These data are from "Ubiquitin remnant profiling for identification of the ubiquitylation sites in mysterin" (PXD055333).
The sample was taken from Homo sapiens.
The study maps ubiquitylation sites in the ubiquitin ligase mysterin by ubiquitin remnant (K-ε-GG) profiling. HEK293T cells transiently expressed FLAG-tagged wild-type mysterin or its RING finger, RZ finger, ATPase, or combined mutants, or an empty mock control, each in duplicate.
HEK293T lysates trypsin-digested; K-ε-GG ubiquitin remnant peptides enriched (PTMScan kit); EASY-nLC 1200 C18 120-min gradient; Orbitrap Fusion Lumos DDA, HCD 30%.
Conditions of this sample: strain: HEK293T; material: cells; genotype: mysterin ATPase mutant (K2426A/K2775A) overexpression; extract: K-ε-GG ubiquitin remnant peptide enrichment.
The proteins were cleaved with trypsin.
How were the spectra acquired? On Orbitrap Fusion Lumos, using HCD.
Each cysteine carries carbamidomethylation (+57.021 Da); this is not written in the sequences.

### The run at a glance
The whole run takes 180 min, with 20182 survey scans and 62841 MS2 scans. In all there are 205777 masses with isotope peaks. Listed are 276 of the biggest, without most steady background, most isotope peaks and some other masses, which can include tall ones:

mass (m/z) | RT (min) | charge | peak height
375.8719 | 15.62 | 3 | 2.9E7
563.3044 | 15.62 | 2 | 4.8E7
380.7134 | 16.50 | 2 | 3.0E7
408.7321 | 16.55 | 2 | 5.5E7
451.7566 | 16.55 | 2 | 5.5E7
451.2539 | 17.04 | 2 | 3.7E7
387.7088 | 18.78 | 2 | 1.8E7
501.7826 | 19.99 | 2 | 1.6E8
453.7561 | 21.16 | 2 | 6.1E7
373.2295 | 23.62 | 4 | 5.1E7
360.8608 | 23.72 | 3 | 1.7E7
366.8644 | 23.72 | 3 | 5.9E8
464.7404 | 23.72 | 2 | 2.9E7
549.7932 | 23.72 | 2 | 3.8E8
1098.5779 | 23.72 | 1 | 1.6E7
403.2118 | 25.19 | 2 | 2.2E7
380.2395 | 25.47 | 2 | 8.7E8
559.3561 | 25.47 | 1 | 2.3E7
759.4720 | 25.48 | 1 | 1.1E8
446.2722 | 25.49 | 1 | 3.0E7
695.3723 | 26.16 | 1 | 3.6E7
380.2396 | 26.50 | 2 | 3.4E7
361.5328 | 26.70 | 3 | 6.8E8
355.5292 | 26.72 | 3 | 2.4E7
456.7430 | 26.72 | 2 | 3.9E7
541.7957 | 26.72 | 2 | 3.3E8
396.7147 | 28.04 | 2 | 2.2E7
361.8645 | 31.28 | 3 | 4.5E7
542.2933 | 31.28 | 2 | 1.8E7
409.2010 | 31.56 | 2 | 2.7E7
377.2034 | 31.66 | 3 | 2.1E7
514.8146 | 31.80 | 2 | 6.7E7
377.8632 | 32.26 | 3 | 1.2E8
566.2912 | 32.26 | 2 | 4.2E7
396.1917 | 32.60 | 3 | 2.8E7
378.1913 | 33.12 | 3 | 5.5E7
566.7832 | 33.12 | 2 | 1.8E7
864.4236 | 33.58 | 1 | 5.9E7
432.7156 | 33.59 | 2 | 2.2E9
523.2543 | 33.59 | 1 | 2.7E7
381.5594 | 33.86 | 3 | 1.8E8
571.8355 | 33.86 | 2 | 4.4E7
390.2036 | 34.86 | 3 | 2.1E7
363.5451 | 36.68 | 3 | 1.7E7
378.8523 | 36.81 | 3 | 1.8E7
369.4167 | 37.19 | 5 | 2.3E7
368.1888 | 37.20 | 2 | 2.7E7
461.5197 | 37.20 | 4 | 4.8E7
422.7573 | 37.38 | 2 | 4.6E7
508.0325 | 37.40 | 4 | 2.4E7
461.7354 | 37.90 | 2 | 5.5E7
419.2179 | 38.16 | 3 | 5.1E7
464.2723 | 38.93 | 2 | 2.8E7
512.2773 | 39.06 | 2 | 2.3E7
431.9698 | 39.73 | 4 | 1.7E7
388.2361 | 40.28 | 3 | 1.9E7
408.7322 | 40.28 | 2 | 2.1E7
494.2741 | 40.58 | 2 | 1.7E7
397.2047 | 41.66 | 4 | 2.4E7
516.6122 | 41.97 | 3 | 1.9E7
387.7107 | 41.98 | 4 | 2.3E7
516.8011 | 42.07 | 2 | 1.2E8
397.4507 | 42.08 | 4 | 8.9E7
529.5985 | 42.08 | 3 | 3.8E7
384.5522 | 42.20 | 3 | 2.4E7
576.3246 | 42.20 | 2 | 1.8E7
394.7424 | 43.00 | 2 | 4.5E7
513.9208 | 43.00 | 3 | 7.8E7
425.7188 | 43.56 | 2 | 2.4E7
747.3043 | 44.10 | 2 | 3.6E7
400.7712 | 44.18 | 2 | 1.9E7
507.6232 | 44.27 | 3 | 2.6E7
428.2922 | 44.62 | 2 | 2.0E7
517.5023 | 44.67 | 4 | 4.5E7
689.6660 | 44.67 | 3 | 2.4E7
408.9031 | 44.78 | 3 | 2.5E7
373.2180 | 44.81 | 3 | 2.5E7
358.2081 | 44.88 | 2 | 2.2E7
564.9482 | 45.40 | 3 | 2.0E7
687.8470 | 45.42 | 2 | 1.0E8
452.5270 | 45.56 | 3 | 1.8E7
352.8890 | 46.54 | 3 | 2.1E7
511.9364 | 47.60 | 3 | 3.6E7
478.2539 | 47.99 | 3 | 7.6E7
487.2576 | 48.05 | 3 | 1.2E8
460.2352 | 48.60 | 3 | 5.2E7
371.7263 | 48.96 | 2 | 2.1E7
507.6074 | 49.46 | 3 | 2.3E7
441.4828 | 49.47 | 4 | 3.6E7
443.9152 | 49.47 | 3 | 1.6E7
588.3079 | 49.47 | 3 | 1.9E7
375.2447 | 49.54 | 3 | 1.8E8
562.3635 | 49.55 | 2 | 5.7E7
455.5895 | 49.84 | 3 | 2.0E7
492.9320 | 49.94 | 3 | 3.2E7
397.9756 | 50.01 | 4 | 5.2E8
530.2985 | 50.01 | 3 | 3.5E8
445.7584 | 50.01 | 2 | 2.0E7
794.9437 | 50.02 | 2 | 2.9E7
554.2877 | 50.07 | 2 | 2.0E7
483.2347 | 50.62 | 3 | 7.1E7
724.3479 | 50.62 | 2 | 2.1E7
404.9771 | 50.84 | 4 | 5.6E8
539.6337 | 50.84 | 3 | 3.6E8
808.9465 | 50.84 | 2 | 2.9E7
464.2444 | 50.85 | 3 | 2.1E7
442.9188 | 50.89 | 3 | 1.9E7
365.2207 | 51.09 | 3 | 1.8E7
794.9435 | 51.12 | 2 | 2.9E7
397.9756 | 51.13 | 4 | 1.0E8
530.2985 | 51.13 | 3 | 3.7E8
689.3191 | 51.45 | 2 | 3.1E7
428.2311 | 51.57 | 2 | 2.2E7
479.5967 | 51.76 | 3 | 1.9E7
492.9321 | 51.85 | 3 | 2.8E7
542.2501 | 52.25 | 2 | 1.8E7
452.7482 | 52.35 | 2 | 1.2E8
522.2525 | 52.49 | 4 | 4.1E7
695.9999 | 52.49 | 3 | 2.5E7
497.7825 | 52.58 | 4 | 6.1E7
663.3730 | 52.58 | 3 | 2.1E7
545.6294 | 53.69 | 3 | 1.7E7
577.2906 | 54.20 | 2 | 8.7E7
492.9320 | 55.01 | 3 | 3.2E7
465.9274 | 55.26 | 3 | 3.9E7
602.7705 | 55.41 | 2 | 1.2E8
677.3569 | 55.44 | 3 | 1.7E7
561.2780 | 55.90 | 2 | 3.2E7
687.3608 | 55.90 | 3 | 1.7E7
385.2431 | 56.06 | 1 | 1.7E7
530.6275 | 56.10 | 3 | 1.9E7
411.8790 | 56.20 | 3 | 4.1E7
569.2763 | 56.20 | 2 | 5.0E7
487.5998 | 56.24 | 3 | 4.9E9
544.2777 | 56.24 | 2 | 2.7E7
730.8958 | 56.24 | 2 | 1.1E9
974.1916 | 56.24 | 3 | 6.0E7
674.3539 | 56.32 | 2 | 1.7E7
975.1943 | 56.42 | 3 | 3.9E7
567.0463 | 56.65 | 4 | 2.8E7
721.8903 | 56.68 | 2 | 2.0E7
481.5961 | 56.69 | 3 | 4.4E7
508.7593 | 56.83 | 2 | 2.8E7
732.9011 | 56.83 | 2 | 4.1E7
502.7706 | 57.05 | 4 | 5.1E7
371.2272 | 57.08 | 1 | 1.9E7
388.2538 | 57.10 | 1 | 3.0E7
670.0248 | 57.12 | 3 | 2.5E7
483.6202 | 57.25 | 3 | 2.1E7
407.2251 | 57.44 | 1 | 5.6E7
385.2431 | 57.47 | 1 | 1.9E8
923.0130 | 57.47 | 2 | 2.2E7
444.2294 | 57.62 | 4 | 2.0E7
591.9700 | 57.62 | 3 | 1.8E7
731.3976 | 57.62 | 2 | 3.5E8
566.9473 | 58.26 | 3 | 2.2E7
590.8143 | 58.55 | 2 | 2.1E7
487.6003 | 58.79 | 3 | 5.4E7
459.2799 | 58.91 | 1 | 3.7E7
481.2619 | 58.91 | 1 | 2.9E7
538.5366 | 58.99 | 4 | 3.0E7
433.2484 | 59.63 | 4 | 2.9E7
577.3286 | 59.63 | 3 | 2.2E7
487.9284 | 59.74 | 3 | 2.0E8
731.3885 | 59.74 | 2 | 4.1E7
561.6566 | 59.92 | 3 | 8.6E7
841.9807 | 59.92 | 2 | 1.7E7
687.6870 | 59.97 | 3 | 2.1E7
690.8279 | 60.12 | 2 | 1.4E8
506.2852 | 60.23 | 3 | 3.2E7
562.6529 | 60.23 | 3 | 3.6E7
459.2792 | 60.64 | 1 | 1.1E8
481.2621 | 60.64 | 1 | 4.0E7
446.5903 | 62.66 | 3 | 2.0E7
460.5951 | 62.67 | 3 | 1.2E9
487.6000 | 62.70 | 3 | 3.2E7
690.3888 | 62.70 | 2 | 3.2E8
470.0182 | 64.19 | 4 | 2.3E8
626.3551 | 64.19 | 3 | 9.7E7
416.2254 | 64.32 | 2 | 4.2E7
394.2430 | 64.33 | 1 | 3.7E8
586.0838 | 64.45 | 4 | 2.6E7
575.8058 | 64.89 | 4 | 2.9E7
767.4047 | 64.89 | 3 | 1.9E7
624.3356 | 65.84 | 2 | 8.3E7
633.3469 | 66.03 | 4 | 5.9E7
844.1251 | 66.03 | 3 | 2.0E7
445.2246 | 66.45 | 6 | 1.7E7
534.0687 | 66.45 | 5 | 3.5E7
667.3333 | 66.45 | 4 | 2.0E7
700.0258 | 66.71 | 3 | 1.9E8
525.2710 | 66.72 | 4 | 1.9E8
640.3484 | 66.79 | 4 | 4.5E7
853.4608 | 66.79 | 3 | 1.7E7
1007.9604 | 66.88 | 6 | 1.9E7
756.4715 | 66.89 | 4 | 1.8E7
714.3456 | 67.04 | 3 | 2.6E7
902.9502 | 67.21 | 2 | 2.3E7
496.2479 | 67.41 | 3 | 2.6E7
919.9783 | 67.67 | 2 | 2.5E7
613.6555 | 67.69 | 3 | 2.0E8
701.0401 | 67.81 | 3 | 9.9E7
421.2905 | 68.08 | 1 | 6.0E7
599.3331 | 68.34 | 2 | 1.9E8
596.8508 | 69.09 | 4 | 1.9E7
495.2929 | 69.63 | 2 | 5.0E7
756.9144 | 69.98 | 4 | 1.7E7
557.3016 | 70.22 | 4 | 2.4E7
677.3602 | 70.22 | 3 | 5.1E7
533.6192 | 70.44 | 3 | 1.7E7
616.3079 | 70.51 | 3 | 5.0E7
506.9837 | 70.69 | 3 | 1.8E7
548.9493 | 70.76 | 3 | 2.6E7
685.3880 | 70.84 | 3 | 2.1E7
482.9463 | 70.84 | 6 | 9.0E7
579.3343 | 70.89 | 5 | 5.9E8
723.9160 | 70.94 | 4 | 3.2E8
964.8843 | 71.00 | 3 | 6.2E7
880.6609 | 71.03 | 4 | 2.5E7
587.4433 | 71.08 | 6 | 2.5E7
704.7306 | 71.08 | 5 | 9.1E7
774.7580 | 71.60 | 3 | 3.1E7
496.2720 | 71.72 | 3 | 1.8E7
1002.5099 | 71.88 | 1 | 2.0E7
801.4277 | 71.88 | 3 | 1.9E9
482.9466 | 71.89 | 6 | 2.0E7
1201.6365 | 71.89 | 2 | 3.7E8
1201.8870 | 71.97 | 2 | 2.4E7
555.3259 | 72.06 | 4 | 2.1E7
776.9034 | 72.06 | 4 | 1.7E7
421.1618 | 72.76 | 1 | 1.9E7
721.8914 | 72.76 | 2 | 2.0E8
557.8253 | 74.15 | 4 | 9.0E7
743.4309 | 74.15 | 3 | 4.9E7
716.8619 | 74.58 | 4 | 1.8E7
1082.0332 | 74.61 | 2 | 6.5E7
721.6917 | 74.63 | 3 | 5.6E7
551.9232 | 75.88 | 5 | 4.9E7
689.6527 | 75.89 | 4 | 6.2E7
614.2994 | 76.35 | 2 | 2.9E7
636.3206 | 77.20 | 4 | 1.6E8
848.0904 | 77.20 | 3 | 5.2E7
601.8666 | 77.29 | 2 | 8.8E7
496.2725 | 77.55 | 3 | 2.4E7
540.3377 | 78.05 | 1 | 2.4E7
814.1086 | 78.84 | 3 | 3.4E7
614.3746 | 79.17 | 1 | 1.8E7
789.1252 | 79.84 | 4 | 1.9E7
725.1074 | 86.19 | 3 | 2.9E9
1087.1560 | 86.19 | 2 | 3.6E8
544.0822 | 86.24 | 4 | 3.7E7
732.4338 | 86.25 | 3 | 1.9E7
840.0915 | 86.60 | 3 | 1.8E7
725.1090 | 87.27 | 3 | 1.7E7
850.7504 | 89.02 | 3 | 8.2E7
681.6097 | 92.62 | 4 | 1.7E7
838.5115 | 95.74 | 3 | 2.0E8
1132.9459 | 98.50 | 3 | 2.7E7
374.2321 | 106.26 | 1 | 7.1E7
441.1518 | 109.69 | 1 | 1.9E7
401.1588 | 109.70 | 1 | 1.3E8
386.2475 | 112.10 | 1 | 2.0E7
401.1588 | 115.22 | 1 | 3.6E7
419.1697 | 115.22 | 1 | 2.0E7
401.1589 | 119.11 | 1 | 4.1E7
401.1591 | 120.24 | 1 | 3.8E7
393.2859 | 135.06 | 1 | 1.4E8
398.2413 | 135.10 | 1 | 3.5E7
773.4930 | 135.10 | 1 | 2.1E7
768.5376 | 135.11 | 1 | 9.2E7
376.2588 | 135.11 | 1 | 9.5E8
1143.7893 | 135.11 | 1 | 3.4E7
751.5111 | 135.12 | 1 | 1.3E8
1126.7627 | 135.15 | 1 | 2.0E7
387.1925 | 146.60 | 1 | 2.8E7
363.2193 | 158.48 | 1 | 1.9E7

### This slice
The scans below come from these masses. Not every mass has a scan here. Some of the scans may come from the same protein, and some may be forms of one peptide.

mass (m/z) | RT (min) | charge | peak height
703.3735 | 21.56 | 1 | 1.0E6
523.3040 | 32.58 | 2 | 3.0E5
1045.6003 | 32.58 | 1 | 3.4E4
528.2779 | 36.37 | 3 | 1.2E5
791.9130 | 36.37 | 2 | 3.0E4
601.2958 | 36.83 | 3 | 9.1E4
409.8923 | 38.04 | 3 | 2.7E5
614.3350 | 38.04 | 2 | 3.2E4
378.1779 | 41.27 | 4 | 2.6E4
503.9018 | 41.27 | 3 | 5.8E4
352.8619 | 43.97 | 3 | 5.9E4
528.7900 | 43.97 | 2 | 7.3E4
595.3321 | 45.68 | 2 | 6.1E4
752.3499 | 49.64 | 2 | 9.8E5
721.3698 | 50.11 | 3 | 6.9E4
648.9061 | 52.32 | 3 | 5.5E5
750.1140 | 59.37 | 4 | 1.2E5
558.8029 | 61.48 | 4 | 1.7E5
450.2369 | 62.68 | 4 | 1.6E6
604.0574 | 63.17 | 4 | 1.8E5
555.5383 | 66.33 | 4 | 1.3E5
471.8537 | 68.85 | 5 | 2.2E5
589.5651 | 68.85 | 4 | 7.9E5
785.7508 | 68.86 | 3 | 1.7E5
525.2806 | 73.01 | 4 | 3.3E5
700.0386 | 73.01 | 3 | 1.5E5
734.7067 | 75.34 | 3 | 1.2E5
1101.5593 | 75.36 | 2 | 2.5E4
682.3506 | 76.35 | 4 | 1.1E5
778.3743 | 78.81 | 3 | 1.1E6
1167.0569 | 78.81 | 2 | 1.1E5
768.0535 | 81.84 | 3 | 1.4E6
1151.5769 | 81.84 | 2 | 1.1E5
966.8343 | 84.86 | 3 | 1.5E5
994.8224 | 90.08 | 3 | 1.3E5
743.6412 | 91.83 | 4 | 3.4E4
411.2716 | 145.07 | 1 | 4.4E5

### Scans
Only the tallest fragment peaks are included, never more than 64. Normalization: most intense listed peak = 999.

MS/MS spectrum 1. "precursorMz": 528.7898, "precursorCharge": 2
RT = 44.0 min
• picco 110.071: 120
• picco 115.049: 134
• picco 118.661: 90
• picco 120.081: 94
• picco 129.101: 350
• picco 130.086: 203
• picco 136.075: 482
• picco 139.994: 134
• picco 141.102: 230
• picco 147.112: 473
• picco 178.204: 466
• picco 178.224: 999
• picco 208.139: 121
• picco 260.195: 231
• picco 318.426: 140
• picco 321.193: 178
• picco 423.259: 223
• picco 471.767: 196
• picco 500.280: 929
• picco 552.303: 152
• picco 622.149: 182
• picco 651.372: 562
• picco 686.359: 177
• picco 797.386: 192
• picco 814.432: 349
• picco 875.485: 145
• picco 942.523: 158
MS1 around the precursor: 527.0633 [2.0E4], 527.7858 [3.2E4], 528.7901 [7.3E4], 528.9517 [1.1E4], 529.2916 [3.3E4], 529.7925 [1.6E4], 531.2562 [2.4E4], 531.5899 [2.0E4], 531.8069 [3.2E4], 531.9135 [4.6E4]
Assignments:
147.112 y1
260.195 y2
423.259 y3
552.303 y4
651.372 y5
814.432 y6
797.386 b5
129.101 y1-H2O
130.086 y1-NH3
136.075 imm Y
Best candidate: K[GG]YVEYLK (firm)

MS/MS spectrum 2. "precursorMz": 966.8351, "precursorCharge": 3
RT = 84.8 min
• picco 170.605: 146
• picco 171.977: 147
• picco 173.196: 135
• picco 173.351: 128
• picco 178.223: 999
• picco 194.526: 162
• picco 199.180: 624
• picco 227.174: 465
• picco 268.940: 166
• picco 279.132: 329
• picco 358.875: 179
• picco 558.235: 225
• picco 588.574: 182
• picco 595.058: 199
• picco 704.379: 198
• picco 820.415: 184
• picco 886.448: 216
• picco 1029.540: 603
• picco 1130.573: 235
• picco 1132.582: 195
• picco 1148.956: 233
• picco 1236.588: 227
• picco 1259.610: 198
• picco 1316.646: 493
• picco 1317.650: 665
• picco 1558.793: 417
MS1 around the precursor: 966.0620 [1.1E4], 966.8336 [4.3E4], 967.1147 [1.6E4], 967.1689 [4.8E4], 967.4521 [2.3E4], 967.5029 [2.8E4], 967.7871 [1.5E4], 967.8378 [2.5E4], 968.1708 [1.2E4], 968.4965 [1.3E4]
Assignments:
704.379 y6
1029.540 y9
1130.573 y10
1259.610 y11
1316.646 y12
1558.793 y13
227.174 b2
886.448 b9
820.415 y14-H2O++
199.180 a2
1317.650 y12 13C
Best candidate: LLEAGSSLDIQNVK[GG]GETPLDMALQNK (good)

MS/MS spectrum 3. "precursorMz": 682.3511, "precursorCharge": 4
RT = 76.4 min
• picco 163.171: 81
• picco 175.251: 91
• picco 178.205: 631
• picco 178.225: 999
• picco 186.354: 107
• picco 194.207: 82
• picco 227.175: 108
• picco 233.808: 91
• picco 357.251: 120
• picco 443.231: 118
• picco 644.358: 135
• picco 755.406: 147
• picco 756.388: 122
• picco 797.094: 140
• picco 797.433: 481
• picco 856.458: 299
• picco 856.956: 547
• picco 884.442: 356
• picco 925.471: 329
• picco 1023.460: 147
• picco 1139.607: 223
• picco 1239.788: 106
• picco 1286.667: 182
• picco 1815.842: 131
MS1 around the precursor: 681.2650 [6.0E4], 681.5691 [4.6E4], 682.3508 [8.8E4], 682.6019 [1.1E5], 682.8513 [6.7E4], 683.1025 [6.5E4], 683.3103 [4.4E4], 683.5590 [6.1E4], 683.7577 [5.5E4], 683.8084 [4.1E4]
Assignments:
357.251 y3
925.471 y9
1139.607 y11
1286.667 y12
856.458 y16++
755.406 b6
884.442 b7
856.956 y16++ 13C
Best candidate: AK[GG]LEAQEMPSQLFTLGASEHSPLK (good)

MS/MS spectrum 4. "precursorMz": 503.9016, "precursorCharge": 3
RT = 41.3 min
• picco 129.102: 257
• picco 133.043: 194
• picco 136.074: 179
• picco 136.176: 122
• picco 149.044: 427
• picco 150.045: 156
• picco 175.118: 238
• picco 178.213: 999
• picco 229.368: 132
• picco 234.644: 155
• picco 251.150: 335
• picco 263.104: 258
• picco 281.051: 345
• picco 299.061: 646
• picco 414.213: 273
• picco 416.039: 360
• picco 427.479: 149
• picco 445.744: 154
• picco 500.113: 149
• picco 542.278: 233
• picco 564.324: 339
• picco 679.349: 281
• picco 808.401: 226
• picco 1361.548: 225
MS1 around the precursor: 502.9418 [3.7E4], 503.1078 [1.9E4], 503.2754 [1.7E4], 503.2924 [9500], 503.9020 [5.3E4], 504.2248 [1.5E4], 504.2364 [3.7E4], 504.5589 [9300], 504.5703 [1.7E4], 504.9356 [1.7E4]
Assignments:
175.118 y1
564.324 y3
679.349 y4
808.401 y5
251.150 b2
414.213 b3
542.278 b4
133.043 imm C(cam)
136.074 imm Y
Best candidate: LHYQCEDFK[GG]R (firm)

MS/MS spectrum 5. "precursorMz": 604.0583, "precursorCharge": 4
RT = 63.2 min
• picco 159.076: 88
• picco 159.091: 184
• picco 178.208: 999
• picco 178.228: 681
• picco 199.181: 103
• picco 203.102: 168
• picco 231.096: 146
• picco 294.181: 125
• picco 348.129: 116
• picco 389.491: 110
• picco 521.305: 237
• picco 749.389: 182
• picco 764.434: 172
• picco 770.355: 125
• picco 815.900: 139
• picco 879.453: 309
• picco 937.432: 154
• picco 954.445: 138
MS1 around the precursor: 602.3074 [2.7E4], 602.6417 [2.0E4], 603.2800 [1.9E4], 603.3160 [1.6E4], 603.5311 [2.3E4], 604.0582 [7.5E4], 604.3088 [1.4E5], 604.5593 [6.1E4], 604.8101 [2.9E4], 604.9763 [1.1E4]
Assignments:
294.181 y2
521.305 y4
879.453 y8
231.096 b2
937.432 b8
203.102 a2
Best candidate: TENDHINLK[GG]VAGQDGSVVQFK (tentative); or TENNDHINLKVAGQDGSVVQFK (tentative)

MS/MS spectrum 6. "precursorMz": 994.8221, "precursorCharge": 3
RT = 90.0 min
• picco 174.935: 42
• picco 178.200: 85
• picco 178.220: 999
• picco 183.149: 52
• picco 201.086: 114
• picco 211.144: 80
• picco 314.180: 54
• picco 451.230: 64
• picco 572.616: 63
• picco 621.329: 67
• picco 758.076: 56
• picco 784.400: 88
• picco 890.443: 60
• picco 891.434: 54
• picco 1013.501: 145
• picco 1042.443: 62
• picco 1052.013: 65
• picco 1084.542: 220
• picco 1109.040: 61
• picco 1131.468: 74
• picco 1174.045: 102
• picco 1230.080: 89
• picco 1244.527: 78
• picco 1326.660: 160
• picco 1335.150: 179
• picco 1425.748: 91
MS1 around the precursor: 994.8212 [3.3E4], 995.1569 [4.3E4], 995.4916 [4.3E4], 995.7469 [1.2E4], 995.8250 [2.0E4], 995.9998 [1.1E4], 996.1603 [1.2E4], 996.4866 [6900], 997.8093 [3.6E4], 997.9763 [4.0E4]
Assignments:
451.230 y3
621.329 y5
784.400 y6
1013.501 y8
1084.542 y9
1425.748 y11
1230.080 y20++
1335.150 y22++
201.086 b2
Best candidate: EALPLIEDSSNCDIVK[GG]ATQYGIFER (good)

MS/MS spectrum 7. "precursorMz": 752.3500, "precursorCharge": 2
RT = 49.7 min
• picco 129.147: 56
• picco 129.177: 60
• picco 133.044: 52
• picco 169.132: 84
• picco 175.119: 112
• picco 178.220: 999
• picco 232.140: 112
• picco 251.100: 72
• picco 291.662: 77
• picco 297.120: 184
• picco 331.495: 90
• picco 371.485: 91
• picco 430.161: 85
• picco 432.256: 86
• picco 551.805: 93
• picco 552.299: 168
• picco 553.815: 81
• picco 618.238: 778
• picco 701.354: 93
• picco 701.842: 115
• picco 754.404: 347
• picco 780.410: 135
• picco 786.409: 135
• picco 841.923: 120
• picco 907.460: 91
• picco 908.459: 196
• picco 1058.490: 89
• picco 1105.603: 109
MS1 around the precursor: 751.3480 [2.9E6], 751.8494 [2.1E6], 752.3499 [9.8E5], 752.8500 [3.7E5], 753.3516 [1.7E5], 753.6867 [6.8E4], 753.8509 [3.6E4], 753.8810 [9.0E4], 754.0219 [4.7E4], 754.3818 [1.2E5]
Assignments: none made
Best candidate: none found

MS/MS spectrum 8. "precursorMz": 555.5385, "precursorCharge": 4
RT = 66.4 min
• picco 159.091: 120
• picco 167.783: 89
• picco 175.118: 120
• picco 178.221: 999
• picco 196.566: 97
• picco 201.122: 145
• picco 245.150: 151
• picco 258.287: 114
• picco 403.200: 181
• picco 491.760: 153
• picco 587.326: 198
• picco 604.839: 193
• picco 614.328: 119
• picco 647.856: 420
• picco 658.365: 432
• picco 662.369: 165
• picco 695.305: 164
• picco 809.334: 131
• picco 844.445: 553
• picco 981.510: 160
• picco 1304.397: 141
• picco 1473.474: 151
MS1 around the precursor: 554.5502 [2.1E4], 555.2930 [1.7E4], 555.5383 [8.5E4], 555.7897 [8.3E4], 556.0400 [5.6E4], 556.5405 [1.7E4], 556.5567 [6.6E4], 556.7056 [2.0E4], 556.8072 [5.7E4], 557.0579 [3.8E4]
Assignments:
175.118 y1
403.200 y3
587.326 y5
658.365 y6
844.445 y7
981.510 y8
647.856 y11++
695.305 b5-NH3
809.334 b6-NH3
201.122 internal SL
159.091 imm W
Best candidate: QPDK[GG]ENVSLLHWAAINNR (good)

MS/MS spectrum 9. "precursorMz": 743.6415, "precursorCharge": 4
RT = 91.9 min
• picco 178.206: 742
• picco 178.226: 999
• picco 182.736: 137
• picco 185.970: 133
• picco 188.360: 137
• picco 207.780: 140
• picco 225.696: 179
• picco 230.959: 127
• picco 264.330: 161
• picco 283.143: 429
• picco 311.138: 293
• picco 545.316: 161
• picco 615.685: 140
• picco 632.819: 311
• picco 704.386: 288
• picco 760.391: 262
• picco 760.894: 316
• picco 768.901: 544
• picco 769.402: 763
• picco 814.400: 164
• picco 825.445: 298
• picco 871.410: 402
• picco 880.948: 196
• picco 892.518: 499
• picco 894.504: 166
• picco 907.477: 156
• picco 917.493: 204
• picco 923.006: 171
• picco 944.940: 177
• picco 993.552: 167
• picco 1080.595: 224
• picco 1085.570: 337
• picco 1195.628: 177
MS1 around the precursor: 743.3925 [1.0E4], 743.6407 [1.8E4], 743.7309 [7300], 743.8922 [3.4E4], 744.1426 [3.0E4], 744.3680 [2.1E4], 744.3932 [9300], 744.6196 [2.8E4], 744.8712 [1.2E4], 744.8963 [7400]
Assignments:
545.316 y4
892.518 y7
993.552 y8
1080.595 y9
768.901 y14++
825.445 y15++
311.138 b2
760.391 y14-NH3++
880.948 b16-NH3++
283.143 a2
760.894 y14-NH3++ 13C
769.402 y14++ 13C
Best candidate: FYISK[GG]GAVVDQLGGDLNSTPLHWAIR (good)

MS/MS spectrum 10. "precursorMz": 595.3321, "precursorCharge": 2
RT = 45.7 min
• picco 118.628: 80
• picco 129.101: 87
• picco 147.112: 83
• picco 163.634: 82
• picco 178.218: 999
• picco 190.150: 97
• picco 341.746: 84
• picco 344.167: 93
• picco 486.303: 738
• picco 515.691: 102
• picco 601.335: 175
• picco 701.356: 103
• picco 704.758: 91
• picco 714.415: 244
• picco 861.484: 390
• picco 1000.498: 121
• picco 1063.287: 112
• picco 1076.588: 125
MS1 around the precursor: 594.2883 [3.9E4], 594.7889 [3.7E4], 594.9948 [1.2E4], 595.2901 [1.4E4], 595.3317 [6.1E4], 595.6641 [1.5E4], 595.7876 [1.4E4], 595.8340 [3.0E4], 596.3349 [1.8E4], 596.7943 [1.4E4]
Assignments:
147.112 y1
486.303 y3
601.335 y4
714.415 y5
861.484 y6
1076.588 y8
129.101 y1-H2O
Best candidate: ISQFIDPK[GG]K (firm)

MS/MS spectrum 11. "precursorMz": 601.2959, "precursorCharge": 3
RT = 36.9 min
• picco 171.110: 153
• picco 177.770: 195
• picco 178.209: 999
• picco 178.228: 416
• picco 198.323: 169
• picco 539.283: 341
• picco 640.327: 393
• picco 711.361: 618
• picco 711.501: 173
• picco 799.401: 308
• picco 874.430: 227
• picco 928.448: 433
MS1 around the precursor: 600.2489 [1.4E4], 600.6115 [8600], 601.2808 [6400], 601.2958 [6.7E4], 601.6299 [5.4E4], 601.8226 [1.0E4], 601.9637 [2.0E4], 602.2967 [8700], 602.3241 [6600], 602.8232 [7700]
Assignments:
539.283 y4
640.327 y5
711.361 y6
874.430 y7
799.401 b8
928.448 b9
Best candidate: KGK[GG]ADGGAEYATYQTK (fair); or K[GG]GKADGGAEYATYQTK (speculative)

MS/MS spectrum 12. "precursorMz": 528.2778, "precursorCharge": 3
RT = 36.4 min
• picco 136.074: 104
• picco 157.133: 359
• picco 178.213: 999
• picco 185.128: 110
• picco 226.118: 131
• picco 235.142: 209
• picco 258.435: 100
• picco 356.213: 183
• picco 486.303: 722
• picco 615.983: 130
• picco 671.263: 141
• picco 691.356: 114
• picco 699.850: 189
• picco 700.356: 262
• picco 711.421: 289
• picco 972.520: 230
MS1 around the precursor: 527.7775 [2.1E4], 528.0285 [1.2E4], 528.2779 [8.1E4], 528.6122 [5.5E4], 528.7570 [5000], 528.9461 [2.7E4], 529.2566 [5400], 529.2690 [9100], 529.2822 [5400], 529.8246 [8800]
Assignments:
486.303 y3
711.421 y5
356.213 y5++
972.520 y8
699.850 y12++
185.128 b2
235.142 y3-NH3++
157.133 a2
226.118 internal PQ
700.356 y12++ 13C
Best candidate: ALPNNTSSSPQPK[GG]K (good); or ALPNNTSSSPQPKK[GG] (speculative)

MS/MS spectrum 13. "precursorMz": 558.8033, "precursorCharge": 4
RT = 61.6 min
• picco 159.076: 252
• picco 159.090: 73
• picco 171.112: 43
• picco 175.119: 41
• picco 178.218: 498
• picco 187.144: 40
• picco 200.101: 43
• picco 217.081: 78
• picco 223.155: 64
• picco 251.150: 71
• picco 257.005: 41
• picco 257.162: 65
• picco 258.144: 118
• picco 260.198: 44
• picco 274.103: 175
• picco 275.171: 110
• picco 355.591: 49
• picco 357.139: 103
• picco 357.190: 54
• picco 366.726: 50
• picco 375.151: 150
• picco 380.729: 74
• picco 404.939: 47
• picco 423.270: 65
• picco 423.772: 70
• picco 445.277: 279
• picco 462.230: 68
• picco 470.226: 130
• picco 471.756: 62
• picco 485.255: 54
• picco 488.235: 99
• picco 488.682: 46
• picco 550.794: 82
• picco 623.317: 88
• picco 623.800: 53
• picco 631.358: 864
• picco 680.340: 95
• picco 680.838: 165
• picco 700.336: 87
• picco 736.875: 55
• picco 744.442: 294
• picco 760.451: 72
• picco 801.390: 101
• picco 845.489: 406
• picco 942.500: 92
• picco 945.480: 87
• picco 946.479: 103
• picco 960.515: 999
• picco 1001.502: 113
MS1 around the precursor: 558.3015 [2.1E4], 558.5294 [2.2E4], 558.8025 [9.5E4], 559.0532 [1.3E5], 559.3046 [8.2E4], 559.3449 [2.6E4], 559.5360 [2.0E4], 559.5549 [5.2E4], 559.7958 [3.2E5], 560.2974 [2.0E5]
Assignments:
175.119 y1
462.230 y4
700.336 y6
801.390 y7
1001.502 y9
623.317 y11++
680.340 y13++
736.875 y14++
251.150 b2
760.451 b6
380.729 b6++
223.155 a2
Best candidate: HIGK[GG]PLLGGPFSLTTHTGER (good)
Probably mixed in: SADTLWGIQK, 2+, precursor 559.80. Ions: b2 159.076, b3 274.103, y2 275.171, b4 375.151, y4 445.277, b5 488.235, y5 631.358, y6 744.442, y7 845.489, y8 960.515

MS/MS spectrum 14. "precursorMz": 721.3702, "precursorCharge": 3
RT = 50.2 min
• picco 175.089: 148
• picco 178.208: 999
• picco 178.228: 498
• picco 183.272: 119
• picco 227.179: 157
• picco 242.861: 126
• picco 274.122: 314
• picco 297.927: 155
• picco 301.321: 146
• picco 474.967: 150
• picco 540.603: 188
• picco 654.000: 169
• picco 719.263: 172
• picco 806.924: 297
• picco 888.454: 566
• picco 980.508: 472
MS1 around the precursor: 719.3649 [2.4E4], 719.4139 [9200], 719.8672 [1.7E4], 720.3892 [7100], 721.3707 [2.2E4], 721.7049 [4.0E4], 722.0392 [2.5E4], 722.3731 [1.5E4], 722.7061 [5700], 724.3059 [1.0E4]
Assignments:
806.924 y12++
888.454 y13++
980.508 y15++
274.122 b3
175.089 a2
Best candidate: AMAIYK[GG]QSQHMTEVVRR (good)

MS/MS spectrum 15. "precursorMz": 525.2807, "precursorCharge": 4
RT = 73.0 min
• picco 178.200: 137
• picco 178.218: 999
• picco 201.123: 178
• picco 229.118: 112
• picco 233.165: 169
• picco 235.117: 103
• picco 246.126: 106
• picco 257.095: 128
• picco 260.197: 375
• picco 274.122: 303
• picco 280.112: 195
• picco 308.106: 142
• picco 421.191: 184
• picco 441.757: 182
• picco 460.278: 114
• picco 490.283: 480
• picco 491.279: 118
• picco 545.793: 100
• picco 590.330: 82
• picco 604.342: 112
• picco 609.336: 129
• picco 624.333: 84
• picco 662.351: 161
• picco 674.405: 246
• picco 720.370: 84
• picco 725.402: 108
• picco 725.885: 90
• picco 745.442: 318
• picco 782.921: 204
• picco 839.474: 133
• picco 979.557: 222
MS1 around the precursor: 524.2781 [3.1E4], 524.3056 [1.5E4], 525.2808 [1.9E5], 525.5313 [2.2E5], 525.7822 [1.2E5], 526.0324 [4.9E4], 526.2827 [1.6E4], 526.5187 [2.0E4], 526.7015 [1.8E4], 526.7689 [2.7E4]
Assignments:
260.197 y2
460.278 y4
674.405 y6
745.442 y7
441.757 y8++
979.557 y9
490.283 y9++
604.342 y11++
725.402 y12++
782.921 y13++
839.474 y14++
662.351 y16+++
274.122 b2
421.191 b3
545.793 y10-H2O++
246.126 a2
201.123 internal LD-CO
229.118 internal LD
235.117 internal PH
280.112 internal CF-CO
308.106 internal CF
Best candidate: LCFLDK[GG]VEPHATIAEIK (firm)

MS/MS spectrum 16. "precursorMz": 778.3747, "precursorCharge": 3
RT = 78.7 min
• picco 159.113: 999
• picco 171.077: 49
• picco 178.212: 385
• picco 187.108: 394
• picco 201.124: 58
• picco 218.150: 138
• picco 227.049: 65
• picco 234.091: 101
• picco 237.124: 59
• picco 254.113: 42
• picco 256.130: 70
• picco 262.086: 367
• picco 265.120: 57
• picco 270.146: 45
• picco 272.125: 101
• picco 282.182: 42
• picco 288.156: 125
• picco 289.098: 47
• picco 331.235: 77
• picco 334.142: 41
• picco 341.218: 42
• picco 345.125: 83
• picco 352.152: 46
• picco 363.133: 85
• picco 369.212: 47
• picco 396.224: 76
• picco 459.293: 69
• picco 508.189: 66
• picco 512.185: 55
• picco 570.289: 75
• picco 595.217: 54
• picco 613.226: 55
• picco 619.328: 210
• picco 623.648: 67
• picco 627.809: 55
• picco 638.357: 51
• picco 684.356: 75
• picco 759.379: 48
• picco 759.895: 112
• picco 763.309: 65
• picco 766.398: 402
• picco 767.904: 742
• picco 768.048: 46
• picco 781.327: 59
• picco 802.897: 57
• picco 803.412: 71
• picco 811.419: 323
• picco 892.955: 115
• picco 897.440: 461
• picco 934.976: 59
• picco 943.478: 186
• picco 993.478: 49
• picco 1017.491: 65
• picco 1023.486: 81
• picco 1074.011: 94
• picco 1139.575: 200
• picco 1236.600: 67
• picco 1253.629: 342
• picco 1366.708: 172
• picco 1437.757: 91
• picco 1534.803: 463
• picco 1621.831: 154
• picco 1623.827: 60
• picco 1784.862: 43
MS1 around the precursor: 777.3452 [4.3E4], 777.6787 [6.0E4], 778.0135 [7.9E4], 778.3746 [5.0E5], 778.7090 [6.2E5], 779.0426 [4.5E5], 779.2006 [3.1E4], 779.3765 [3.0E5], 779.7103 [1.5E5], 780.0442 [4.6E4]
Assignments:
218.150 y2
331.235 y3
459.293 y4
619.328 y5
766.398 y6
897.440 y7
1139.575 y8
570.289 y8++
1253.629 y9
1366.708 y10
1437.757 y11
1534.803 y12
767.904 y12++
1621.831 y13
811.419 y13++
1784.862 y14
892.955 y14++
943.478 y15++
1023.486 y16++
1074.011 y17++
187.108 b2
288.156 b3
201.124 y2-NH3
1236.600 y9-NH3
759.379 y12-NH3++
802.897 y13-NH3++
934.976 y15-NH3++
270.146 b3-H2O
781.327 b7-H2O
159.113 a2
234.091 internal TC-CO
237.124 internal TY-CO
256.130 internal SPA
262.086 internal TC
265.120 internal TY
282.182 internal PAL
289.098 internal CQ
334.142 internal TYS-H2O
345.125 internal TCT-H2O
352.152 internal TYS
363.133 internal TCT
396.224 internal PALN
512.185 internal CTYS
Best candidate: SVTCTYSPALNK[GG]MFCQLAK (firm)

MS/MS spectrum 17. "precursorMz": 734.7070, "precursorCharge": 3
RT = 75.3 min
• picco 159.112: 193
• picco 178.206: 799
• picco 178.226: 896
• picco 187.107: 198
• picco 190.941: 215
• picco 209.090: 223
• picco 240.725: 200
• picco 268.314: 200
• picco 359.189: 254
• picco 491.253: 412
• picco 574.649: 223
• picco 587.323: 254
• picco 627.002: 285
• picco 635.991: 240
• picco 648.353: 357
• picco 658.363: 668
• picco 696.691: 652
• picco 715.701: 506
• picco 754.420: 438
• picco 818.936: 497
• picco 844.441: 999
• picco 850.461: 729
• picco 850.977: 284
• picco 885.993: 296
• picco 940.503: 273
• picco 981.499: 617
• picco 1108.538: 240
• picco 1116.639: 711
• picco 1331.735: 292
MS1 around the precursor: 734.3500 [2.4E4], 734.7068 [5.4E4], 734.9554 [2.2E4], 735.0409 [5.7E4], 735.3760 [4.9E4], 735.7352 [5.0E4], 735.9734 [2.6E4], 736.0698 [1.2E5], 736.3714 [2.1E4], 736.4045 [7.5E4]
Relative to scan 8, the neutral mass is about 17.03 Da lighter. Recurring here: that scan's y5, y6, y7 and y8.
Assignments:
587.323 y5
658.363 y6
844.441 y7
981.499 y8
491.253 y8++
754.420 y13++
818.936 y14++
627.002 y15+++
209.090 b2
1108.538 b9
Best candidate: [Gln->pyro-Glu]-QPDK[GG]ENVSLLHWAAINNR (good)

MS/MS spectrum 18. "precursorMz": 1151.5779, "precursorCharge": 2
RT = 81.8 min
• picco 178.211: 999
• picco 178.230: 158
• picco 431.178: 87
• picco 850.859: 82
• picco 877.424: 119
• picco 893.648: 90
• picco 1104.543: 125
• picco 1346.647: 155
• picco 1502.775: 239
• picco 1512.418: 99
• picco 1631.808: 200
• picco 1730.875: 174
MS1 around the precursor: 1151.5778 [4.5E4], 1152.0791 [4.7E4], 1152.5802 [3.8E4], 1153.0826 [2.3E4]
Assignments:
877.424 y7
1104.543 y9
1502.775 y12
1631.808 y13
1730.875 y14
Best candidate: NLQSEVEGVK[GG]NIMTQNVER (good)

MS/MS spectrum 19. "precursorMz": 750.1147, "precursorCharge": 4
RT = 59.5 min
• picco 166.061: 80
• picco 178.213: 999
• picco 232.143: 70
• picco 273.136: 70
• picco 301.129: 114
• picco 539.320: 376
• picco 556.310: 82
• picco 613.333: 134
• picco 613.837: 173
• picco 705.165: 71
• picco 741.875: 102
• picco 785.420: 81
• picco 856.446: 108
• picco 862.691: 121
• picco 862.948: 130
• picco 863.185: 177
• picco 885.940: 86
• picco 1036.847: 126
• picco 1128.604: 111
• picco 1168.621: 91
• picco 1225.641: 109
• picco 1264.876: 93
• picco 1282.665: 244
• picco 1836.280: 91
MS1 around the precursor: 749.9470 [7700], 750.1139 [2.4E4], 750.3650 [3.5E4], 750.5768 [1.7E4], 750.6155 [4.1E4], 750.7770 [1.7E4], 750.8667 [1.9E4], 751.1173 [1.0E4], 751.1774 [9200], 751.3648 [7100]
Assignments:
539.320 y5
1128.604 y9
1225.641 y10
613.333 y10++
1282.665 y11
785.420 b7
856.446 b8
613.837 y10++ 13C
Best candidate: KEQTLQGAEEDEDLEGPPSYK[GG]PPTPK (tentative)

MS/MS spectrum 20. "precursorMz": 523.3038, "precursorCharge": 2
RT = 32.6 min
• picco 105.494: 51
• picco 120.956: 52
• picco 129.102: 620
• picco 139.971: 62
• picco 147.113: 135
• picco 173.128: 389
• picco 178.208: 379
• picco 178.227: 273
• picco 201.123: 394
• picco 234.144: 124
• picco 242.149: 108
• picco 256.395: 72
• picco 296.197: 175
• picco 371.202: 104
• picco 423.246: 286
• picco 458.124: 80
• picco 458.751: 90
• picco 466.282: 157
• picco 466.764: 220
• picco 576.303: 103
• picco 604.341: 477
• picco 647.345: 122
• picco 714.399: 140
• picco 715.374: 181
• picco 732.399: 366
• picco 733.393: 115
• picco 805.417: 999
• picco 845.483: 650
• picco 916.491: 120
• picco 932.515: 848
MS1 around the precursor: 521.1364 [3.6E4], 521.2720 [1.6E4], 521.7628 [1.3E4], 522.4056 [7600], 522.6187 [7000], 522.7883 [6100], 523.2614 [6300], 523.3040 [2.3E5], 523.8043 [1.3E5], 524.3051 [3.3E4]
Assignments:
147.113 y1
234.144 y2
604.341 y4
732.399 y5
845.483 y6
423.246 y6++
932.515 y7
466.764 y7++
201.123 b2
129.102 y1-H2O
715.374 y5-NH3
296.197 b3-H2O
173.128 a2
242.149 internal LQ
371.202 internal QK[GG]
Best candidate: ISLQK[GG]QSK (firm)

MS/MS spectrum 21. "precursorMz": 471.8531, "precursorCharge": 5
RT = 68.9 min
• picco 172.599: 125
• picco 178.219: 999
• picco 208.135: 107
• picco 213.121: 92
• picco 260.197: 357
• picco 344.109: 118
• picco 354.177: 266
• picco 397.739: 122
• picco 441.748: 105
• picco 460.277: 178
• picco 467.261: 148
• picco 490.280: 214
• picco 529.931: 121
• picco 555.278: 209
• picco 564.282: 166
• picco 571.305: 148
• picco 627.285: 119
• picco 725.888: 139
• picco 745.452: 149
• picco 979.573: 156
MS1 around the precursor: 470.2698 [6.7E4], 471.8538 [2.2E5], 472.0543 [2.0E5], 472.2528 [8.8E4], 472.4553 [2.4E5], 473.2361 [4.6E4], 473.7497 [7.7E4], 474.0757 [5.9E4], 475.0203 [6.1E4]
Compared with scan 15, the neutral mass is about 257.14 Da heavier. Shared peaks include that scan's y2, y4, y7, y8++, y9 and y9++.
Assignments:
260.197 y2
460.277 y4
745.452 y7
441.748 y8++
979.573 y9
490.280 y9++
725.888 y13++
354.177 b2-H2O
467.261 b3-H2O
627.285 b4-H2O
Best candidate: EK[GG]LCFLDKVEPHATIAEIK (good)

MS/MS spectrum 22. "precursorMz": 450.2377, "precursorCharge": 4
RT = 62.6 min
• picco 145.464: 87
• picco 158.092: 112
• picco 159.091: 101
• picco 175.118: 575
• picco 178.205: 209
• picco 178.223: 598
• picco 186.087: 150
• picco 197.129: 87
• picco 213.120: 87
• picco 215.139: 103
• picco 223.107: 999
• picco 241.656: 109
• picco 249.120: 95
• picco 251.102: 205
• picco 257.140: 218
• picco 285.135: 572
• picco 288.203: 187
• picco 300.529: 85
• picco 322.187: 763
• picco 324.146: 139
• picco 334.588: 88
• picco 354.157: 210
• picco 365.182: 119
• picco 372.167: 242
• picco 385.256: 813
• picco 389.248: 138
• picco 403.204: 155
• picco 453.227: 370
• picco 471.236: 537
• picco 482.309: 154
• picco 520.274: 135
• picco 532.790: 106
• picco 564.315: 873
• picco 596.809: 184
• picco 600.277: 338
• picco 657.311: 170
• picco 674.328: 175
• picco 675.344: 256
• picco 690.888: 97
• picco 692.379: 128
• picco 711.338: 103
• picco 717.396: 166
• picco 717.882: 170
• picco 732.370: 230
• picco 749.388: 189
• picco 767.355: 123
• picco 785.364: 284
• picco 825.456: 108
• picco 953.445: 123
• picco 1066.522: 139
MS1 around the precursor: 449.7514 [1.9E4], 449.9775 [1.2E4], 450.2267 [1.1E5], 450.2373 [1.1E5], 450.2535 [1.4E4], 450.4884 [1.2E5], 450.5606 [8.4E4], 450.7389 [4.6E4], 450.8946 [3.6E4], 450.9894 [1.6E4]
Assignments:
175.118 y1
288.203 y2
385.256 y3
482.309 y4
241.656 y4++
596.809 y9++
717.882 y10++
251.102 b2
158.092 y1-NH3
223.107 a2
Best candidate: SYLK[GG]EFRDYPPLR (firm)
Probably mixed in: HFSVEGQLEFR, 3+, precursor 450.23. Ions: b2 285.135, y2 322.187, b3 372.167, b4 471.236, y4 564.315, b5 600.277, y6 749.388

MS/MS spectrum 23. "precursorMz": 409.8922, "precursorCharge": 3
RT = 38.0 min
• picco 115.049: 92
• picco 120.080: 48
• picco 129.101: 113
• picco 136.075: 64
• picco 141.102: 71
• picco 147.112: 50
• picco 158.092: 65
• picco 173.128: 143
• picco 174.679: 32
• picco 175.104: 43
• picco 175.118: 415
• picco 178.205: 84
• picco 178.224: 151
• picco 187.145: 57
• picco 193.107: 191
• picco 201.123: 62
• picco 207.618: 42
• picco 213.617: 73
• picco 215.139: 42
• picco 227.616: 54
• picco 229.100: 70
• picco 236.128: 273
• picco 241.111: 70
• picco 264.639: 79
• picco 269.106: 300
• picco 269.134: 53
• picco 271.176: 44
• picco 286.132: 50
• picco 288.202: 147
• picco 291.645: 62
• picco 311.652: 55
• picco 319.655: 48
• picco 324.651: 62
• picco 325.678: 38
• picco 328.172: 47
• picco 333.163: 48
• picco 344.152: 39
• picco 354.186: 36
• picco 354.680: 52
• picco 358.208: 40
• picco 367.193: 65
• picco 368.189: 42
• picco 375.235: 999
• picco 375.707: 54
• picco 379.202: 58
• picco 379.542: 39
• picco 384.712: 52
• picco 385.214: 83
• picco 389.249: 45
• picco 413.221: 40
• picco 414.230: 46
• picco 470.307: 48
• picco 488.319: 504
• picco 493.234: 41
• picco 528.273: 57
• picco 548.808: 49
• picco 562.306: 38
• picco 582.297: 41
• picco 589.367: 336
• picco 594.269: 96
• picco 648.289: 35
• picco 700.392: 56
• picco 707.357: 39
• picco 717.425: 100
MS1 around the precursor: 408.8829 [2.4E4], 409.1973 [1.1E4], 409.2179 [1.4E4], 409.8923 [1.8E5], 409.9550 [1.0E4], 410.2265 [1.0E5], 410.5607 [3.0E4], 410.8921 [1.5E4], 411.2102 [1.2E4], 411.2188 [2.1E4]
Assignments:
175.118 y1
288.202 y2
375.235 y3
488.319 y4
589.367 y5
717.425 y6
269.106 b2
158.092 y1-NH3
271.176 y2-NH3
358.208 y3-NH3
470.307 y4-H2O
700.392 y6-NH3
493.234 b3-H2O
241.111 a2
173.128 internal LS-CO
187.145 internal TL-CO
201.123 internal LS
215.139 internal TL
Best candidate: HMK[GG]QTLSLR (firm)

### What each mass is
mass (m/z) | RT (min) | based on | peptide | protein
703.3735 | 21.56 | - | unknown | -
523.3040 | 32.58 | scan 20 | ISLQK[GG]QSK | ZDHHC13
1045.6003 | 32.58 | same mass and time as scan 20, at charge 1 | ISLQK[GG]QSK | ZDHHC13
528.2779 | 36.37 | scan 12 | ALPNNTSSSPQPK[GG]K (site uncertain) | TP53
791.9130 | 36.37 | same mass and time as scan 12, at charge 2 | ALPNNTSSSPQPK[GG]K (site uncertain) | TP53
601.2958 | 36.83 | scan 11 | KGK[GG]ADGGAEYATYQTK (site uncertain) | CD46 (or a close relative)
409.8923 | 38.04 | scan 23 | HMK[GG]QTLSLR | ZDHHC13
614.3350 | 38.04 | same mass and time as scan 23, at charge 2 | HMK[GG]QTLSLR | ZDHHC13
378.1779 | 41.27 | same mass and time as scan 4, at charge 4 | LHYQCEDFK[GG]R | DZIP3
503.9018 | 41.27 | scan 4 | LHYQCEDFK[GG]R | DZIP3
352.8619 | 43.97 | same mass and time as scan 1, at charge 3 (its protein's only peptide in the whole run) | K[GG]YVEYLK | BAZ1A (rests on one peptide)
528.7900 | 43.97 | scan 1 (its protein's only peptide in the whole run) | K[GG]YVEYLK | BAZ1A (rests on one peptide)
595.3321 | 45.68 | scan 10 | ISQFIDPK[GG]K | DZIP3
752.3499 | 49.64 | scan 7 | unknown | -
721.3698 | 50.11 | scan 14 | AMAIYK[GG]QSQHMTEVVRR | TP53
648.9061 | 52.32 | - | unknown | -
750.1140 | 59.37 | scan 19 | KEQTLQGAEEDEDLEGPPSYK[GG]PPTPK (uncertain) | NECTIN2, if the peptide is right
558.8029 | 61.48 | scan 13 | HIGK[GG]PLLGGPFSLTTHTGER | SCO1
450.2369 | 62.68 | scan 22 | SYLK[GG]EFRDYPPLR | TECR
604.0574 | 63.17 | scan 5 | TENDHINLK[GG]VAGQDGSVVQFK (uncertain) | SUMO3, if the peptide is right
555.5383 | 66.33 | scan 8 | QPDK[GG]ENVSLLHWAAINNR | ZDHHC13
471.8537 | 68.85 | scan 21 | EK[GG]LCFLDKVEPHATIAEIK | TECR
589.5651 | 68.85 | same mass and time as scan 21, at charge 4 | EK[GG]LCFLDKVEPHATIAEIK | TECR
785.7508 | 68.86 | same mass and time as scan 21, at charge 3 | EK[GG]LCFLDKVEPHATIAEIK | TECR
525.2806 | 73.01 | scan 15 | LCFLDK[GG]VEPHATIAEIK | TECR
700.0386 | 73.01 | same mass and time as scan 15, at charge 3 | LCFLDK[GG]VEPHATIAEIK | TECR
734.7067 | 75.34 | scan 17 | [Gln->pyro-Glu]-QPDK[GG]ENVSLLHWAAINNR | ZDHHC13
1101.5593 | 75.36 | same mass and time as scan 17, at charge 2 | [Gln->pyro-Glu]-QPDK[GG]ENVSLLHWAAINNR | ZDHHC13
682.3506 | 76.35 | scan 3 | AK[GG]LEAQEMPSQLFTLGASEHSPLK | NECTIN2
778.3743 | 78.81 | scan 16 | SVTCTYSPALNK[GG]MFCQLAK | TP53
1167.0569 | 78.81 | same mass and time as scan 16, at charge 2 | SVTCTYSPALNK[GG]MFCQLAK | TP53
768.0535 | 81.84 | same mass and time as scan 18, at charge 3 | NLQSEVEGVK[GG]NIMTQNVER | VAMP8
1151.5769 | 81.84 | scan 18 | NLQSEVEGVK[GG]NIMTQNVER | VAMP8
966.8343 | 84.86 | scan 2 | LLEAGSSLDIQNVK[GG]GETPLDMALQNK | ZDHHC13
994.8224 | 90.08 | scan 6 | EALPLIEDSSNCDIVK[GG]ATQYGIFER | ZDHHC13
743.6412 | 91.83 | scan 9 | FYISK[GG]GAVVDQLGGDLNSTPLHWAIR | ZDHHC13
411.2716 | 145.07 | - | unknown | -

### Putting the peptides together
- Scans 2, 6, 8, 9, 17, 20 and 23: 6 peptides of Palmitoyltransferase ZDHHC13 (ZDHHC13, Q8IUH4). These scans cover residues 40-64, 77-94, 100-125, 236-261 and 556-572 of its 622 residues.
- Scans 4 and 10: 2 peptides of E3 ubiquitin-protein ligase DZIP3 (DZIP3, Q86Y13). These scans cover residues 760-769 and 1080-1088 of its 1208 residues.
- Scans 12, 14 and 16: 3 peptides of Cellular tumor antigen p53 (TP53, P04637). These scans cover residues 121-139, 159-175 and 307-320 of its 393 residues.
- Scans 15, 21 and 22: 3 peptides of Very-long-chain enoyl-CoA reductase (TECR, Q9NZ01). These scans cover residues 15-33 and 288-300 of its 308 residues.